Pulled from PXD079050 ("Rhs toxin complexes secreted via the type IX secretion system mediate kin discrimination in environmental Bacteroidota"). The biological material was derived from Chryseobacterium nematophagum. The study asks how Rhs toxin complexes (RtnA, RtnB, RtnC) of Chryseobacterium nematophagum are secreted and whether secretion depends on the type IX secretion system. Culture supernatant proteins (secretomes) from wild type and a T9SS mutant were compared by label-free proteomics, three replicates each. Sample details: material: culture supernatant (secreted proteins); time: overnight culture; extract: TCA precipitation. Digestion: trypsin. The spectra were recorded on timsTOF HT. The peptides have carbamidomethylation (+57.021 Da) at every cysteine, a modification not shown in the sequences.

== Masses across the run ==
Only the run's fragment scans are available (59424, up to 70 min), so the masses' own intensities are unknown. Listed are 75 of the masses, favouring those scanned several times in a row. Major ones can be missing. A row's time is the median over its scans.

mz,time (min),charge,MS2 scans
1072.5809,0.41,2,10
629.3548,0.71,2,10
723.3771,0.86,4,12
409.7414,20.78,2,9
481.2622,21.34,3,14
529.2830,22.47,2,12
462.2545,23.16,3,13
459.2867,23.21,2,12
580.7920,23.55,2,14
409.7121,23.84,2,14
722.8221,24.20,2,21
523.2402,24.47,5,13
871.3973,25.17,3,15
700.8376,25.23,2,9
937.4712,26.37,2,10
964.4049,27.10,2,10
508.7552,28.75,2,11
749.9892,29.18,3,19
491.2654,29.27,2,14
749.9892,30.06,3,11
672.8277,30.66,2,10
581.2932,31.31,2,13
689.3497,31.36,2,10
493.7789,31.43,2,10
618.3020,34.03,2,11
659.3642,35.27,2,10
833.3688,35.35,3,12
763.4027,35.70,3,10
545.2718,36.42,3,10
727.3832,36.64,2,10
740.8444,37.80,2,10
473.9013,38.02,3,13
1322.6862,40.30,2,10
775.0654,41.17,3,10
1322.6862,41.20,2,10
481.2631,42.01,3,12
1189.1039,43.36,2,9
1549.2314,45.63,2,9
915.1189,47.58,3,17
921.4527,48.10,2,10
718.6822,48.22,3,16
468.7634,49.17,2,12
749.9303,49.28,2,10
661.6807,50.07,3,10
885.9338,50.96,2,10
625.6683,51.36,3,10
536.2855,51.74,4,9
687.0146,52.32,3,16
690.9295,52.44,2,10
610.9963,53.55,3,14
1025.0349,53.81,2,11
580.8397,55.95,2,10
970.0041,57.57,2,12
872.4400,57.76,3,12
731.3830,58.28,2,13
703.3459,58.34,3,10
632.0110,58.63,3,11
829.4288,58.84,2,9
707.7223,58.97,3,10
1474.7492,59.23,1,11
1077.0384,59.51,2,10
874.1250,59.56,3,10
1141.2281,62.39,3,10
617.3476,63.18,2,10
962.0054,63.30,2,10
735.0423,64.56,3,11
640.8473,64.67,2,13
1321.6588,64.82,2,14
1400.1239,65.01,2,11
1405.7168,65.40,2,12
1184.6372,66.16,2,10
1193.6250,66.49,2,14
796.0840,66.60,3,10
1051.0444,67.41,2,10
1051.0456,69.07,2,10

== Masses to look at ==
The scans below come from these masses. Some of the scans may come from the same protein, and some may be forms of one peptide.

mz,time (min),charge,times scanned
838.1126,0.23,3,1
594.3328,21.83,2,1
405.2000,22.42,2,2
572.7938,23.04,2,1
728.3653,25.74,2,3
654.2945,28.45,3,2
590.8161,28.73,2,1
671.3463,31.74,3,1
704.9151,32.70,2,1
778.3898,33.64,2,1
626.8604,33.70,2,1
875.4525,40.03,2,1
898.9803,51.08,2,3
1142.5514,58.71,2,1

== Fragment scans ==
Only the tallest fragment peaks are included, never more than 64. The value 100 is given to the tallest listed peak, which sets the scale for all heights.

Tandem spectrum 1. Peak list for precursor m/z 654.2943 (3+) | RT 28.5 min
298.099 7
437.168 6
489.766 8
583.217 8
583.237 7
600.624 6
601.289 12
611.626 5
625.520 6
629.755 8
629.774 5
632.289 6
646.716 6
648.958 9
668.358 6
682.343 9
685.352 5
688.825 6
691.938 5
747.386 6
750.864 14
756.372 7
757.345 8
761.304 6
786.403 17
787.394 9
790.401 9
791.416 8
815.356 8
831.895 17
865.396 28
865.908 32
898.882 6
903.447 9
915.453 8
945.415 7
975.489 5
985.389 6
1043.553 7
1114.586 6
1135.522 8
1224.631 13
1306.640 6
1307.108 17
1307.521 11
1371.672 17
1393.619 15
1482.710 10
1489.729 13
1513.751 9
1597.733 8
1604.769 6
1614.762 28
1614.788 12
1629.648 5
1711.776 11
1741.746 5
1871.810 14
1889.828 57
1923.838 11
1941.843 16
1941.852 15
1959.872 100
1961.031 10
Sequences that fit:
  ACDNEEQAKETVEFYK 99%
Fragment matches:
mz,ion
685.352,y5
786.403,y6
915.453,y7
1043.553,y8
1114.586,y9
1371.672,y11
750.864,y12(2+)
1614.762,y13
865.396,y14(2+)
1889.828,y15
945.415,y15(2+)
1224.631,y10-H2O
1482.710,y12-H2O
1597.733,y13-NH3
1711.776,y14-H2O
1871.810,y15-H2O
629.755,b11-H2O(2+)
898.882,b15-H2O(2+)

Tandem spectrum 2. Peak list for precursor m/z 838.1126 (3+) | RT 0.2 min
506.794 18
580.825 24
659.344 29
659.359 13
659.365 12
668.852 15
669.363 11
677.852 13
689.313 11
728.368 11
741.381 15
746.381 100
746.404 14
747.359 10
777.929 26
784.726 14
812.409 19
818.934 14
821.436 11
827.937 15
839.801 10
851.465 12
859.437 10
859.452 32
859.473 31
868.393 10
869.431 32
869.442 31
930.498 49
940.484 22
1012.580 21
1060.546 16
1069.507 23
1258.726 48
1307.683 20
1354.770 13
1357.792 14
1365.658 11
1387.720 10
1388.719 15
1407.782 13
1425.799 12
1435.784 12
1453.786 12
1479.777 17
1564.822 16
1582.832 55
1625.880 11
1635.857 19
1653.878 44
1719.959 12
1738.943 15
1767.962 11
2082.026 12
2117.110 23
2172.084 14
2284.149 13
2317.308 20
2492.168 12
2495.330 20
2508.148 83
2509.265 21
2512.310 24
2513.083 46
Sequences that fit:
  ELNIILKGDVDGSVEALSDQLQR 90%
Fragment matches:
mz,ion
659.344,y5
746.381,y6
859.473,y7
930.498,y8
677.852,b13(2+)
1453.786,b14
1582.832,b15
1653.878,b16
728.368,y6-H2O
668.852,b13-H2O(2+)
669.363,b13-NH3(2+)
1435.784,b14-H2O
1564.822,b15-H2O
1635.857,b16-H2O
818.934,b16-NH3(2+)
1425.799,a14
1625.880,a16
2512.310,precursor
Likely co-fragmented peptide: IAFDKPLQVFVVSEAGASVYSASK (3+), giving y7 741.381, y8 812.409, y9 869.431, b9 1012.580, b11 1258.726, b12 1357.792

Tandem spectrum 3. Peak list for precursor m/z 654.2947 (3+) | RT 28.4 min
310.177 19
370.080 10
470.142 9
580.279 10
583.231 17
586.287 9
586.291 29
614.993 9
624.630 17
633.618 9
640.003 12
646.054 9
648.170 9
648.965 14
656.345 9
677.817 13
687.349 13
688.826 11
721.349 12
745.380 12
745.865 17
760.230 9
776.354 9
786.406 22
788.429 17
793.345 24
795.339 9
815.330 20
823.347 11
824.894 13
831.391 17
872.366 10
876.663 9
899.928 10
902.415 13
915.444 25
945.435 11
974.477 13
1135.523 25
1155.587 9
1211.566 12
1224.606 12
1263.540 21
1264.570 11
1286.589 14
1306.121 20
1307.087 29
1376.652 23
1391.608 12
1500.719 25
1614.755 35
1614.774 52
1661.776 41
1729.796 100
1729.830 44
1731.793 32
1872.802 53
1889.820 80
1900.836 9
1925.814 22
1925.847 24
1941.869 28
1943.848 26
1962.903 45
Same precursor as scan 1 and at about the same time. The peaks in common include scan 1's y6, y7, y13 and y15.
Sequences that fit:
  ACDNEEQAKETVEFYK 99%
Fragment matches:
mz,ion
310.177,y2
586.287,y4
786.406,y6
915.444,y7
1500.719,y12
1614.774,y13
1729.796,y14
1889.820,y15
1872.802,y15-NH3

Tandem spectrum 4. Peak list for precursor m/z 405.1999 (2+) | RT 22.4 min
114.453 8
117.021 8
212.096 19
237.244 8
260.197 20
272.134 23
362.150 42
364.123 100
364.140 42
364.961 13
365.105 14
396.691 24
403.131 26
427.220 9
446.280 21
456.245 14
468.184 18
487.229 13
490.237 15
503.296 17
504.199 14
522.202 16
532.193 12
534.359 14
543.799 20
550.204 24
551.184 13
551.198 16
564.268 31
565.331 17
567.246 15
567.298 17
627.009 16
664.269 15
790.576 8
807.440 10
Sequences that fit:
  M[Oxidation]ESNGKK 50%
Fragment matches:
mz,ion
446.280,y4
364.123,b3

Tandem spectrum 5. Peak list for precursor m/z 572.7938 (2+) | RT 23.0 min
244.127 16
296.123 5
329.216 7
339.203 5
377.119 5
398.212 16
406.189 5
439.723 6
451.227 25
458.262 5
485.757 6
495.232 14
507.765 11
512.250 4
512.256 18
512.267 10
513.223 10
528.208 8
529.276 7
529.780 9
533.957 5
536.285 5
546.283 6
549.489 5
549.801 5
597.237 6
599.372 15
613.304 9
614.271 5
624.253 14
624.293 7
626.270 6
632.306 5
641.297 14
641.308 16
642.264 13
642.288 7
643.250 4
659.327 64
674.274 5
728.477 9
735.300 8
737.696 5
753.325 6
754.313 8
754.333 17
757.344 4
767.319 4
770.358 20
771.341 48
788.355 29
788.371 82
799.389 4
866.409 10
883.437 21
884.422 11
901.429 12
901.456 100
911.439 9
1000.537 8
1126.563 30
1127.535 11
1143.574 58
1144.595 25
Sequences that fit:
  SGVIEFNHNK 99%
Fragment matches:
mz,ion
398.212,y3
512.256,y4
659.327,y5
788.371,y6
901.456,y7
451.227,y7(2+)
1000.537,y8
529.276,y9(2+)
244.127,b3
884.422,b8
495.232,y4-NH3
642.288,y5-NH3
770.358,y6-H2O
771.341,y6-NH3
883.437,y7-H2O
339.203,b4-H2O
866.409,b8-H2O
513.223,internal FNHN
529.780,y9(2+) isotope

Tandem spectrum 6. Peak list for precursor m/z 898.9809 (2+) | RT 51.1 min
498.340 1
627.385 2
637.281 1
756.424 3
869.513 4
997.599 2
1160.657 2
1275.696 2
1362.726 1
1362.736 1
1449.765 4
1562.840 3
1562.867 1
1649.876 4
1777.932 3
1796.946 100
Sequences that fit:
  LEADTLLLVADEFGYK 60%
Fragment matches:
mz,ion
756.424,b7
869.513,b8

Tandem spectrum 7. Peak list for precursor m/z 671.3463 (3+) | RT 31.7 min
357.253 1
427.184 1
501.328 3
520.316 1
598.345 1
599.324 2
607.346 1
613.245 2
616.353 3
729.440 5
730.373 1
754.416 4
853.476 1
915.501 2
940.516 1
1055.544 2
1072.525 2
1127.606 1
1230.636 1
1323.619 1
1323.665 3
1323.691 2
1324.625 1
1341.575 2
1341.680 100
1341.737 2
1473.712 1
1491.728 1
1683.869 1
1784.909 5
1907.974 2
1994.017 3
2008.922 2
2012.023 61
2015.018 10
Sequences that fit:
  NLTKENEKDSVFSYPIK 90%
Fragment matches:
mz,ion
357.253,y3
520.316,y4
607.346,y5
754.416,y6
853.476,y7
940.516,y8
1055.544,y9
1683.869,y14
1784.909,y15
1072.525,b9

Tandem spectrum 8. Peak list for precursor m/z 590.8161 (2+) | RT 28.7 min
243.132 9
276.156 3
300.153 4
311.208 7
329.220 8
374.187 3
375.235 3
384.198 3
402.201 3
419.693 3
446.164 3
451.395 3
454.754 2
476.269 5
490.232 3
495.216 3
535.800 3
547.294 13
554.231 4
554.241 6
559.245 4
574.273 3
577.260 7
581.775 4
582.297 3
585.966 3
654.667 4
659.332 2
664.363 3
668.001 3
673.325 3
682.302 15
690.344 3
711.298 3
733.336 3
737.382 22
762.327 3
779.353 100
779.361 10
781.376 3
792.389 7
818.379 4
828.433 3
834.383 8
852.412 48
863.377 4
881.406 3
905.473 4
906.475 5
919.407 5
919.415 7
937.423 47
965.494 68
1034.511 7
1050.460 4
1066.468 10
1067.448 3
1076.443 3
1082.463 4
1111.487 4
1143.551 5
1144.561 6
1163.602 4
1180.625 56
Sequences that fit:
  SKLDFNSIEK 99%
Fragment matches:
mz,ion
276.156,y2
476.269,y4
737.382,y6
852.412,y7
965.494,y8
547.294,y9(2+)
329.220,b3
792.389,b7
905.473,b8
1034.511,b9
311.208,b3-H2O
582.297,precursor-NH3(2+)
1180.625,precursor
490.232,internal LDFN

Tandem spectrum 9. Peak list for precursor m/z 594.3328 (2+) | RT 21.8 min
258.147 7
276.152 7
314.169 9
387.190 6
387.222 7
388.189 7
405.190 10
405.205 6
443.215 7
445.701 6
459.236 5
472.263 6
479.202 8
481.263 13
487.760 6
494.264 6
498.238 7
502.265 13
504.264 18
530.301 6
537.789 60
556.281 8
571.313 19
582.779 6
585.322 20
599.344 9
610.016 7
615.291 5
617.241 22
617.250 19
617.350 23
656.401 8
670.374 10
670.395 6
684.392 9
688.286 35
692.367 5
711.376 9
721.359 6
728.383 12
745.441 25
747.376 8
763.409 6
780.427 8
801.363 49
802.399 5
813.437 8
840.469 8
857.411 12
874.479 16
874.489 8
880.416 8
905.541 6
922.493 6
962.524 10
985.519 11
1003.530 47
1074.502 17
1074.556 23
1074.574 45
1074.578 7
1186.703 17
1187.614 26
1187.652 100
Sequences that fit:
  IAEEKIVEEK 99%
Fragment matches:
mz,ion
276.152,y2
405.205,y3
504.264,y4
617.350,y5
745.441,y6
874.489,y7
1003.530,y8
502.265,y8(2+)
1074.574,y9
537.789,y9(2+)
314.169,b3
443.215,b4
571.313,b5
684.392,b6
258.147,y2-H2O
387.190,y3-H2O
599.344,y5-H2O
985.519,y8-H2O
656.401,a6
585.322,precursor-H2O(2+)
1187.652,precursor

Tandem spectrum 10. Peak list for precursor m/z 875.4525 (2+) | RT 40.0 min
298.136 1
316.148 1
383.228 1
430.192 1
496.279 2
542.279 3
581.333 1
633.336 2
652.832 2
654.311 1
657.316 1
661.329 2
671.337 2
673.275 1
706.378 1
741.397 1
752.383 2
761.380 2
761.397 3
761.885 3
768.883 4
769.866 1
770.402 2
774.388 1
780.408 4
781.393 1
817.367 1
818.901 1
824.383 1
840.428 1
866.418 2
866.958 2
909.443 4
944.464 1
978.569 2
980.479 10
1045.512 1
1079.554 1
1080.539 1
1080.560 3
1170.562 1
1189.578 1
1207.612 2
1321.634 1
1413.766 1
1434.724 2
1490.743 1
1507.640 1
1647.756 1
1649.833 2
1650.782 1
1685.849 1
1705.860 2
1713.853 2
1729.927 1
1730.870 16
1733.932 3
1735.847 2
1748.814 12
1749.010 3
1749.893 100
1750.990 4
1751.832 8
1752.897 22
Sequences that fit:
  IDSLNQVAEFHTTFK 99%
Fragment matches:
mz,ion
496.279,y4
633.336,y5
780.408,y6
909.443,y7
980.479,y8
1079.554,y9
1207.612,y10
1321.634,y11
661.329,y11(2+)
1434.724,y12
761.397,y13(2+)
818.901,y14(2+)
316.148,b3
671.337,b6
770.402,b7
1189.578,y10-H2O
298.136,b3-H2O
654.311,b6-NH3
752.383,b7-H2O

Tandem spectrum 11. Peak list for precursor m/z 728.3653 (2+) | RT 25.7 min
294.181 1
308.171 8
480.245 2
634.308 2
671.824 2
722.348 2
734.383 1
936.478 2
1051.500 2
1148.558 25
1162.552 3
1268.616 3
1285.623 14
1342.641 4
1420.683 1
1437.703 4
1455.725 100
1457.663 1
Sequences that fit: not identified

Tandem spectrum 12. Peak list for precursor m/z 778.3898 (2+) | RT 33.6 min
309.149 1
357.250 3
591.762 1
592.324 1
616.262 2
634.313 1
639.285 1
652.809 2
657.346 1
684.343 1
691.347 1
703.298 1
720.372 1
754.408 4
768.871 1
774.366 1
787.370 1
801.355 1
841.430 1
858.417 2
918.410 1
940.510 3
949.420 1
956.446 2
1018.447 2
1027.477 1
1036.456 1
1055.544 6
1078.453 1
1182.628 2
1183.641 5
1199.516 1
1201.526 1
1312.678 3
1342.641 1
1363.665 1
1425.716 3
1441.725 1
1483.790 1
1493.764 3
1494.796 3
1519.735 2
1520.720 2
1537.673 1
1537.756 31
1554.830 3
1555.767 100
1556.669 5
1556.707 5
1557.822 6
Relative to scan 7, this peptide measures about 456.25 Da lighter. Shared peaks include that scan's y3, y6, y8 and y9. Moved by the same mass: that scan's b9 to 616.262 (b5 here).
Sequences that fit:
  ENEKDSVFSYPIK 99%
Fragment matches:
mz,ion
357.250,y3
754.408,y6
940.510,y8
1055.544,y9
1183.641,y10
592.324,y10(2+)
1312.678,y11
616.262,b5
703.298,b6
949.420,b8
1036.456,b9
1199.516,b10
1018.447,b9-H2O
591.762,b10-NH3(2+)
1555.767,precursor

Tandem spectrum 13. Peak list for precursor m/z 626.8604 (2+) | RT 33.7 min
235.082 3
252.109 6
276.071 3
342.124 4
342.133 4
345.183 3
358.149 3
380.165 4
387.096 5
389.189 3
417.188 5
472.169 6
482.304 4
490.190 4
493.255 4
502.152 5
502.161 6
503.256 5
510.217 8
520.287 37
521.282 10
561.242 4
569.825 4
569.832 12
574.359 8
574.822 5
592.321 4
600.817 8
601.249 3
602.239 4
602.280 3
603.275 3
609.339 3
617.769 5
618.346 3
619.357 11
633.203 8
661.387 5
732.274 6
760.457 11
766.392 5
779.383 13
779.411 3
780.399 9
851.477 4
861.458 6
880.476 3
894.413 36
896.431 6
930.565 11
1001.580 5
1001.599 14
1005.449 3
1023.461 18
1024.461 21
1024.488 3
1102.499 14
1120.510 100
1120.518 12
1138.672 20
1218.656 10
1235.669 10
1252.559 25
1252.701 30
Sequences that fit:
  NHAGIVSSLIGGK 99%
Fragment matches:
mz,ion
574.359,y6
661.387,y7
760.457,y8
930.565,y10
1001.599,y11
1138.672,y12
569.832,y12(2+)
252.109,b2
380.165,b4
493.255,b5
592.321,b6
766.392,b8
235.082,b2-NH3
861.458,b9-H2O
618.346,precursor-NH3(2+)
1252.701,precursor

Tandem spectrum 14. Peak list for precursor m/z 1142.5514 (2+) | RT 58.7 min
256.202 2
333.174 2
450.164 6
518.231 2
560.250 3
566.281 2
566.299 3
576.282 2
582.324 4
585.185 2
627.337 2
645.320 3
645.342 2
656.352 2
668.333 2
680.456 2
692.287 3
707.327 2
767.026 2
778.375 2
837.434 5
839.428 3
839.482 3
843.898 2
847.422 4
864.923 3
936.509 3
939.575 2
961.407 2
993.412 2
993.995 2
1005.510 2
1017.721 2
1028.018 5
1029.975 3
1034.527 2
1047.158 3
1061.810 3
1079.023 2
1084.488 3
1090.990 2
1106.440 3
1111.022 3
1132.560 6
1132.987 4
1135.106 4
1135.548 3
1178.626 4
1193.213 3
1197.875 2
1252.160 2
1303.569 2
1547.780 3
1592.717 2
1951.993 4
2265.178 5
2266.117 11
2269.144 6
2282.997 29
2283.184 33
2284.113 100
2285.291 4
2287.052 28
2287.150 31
Sequences that fit:
  GYNDIEEGDILEVYEEVAVK 90%
Fragment matches:
mz,ion
837.434,y7
936.509,y8
1178.626,y10
450.164,b4
692.287,b6
1592.717,b14-H2O

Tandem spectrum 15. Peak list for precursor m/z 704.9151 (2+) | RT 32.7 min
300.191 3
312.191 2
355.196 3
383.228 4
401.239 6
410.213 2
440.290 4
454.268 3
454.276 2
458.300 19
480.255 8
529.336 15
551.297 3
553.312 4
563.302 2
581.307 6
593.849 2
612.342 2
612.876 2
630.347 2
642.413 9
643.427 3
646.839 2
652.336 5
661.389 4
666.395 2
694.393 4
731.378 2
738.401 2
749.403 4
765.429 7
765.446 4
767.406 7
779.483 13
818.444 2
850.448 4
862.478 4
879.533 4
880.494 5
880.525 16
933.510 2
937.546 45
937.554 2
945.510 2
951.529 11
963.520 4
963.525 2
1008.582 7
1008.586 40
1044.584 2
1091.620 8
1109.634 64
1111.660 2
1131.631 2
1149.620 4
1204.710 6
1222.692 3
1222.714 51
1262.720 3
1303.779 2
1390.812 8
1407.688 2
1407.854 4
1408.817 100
Sequences that fit:
  SVITAGTHLAPTIK 99%
Fragment matches:
mz,ion
458.300,y4
529.336,y5
642.413,y6
779.483,y7
880.525,y8
937.546,y9
1008.582,y10
1109.634,y11
1222.714,y12
661.389,y13(2+)
300.191,b3
401.239,b4
630.347,b7
767.406,b8
880.494,b9
951.529,b10
1149.620,b12
1262.720,b13
440.290,y4-H2O
1091.620,y11-H2O
1204.710,y12-H2O
1303.779,y13-H2O
383.228,b4-H2O
454.268,b5-H2O
612.342,b7-H2O
749.403,b8-H2O
862.478,b9-H2O
933.510,b10-H2O
1131.631,b12-H2O
1408.817,precursor
312.191,internal PTI

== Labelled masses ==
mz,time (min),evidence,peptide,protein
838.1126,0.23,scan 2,ELNIILKGDVDGSVEALSDQLQR,infB
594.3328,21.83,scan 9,IAEEKIVEEK,infB
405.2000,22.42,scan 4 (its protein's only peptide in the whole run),M[Oxidation]ESNGKK (uncertain),"Uncharacterized protein (A0A3M7LAX5), if the peptide is right (rests on one peptide)"
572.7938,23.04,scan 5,SGVIEFNHNK,F0F1 ATP synthase subunit epsilon (A0A3M7THW5)
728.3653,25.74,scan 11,unknown,-
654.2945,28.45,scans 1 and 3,ACDNEEQAKETVEFYK,Phosphoribosyl-ATP pyrophosphohydrolase (A0A3M7LF24)
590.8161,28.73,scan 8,SKLDFNSIEK,DUF4919 domain-containing protein (A0A3M7LFJ0)
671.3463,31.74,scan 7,NLTKENEKDSVFSYPIK,F0F1 ATP synthase subunit epsilon (A0A3M7THW5)
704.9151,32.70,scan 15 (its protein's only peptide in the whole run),SVITAGTHLAPTIK,Nucleotide sugar dehydrogenase (A0A3M7TJM7) (rests on one peptide)
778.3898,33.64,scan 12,ENEKDSVFSYPIK,F0F1 ATP synthase subunit epsilon (A0A3M7THW5)
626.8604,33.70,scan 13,NHAGIVSSLIGGK,F0F1 ATP synthase subunit epsilon (A0A3M7THW5)
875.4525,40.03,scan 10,IDSLNQVAEFHTTFK,Phosphoribosyl-ATP pyrophosphohydrolase (A0A3M7LF24)
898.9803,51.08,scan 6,LEADTLLLVADEFGYK (uncertain),"infB, if the peptide is right"
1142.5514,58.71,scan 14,GYNDIEEGDILEVYEEVAVK,infB

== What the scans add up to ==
- Scans 1, 3 and 10: 2 peptides of Phosphoribosyl-ATP pyrophosphohydrolase (D1632_11035, A0A3M7LF24). These scans cover residues 4-18 and 98-113 of its 155 residues.
- Scans 2, 9 and 14: 3 peptides of Translation initiation factor IF-2 (infB, A0A3M7TCL1). These scans cover residues 171-180, 786-808 and 965-984 of its 988 residues. Scan 6 may belong here too.
- Scans 5, 7, 12 and 13: 4 peptides of F0F1 ATP synthase subunit epsilon (D1631_11355, A0A3M7THW5). These scans cover residues 34-46 and 61-87 of its 93 residues.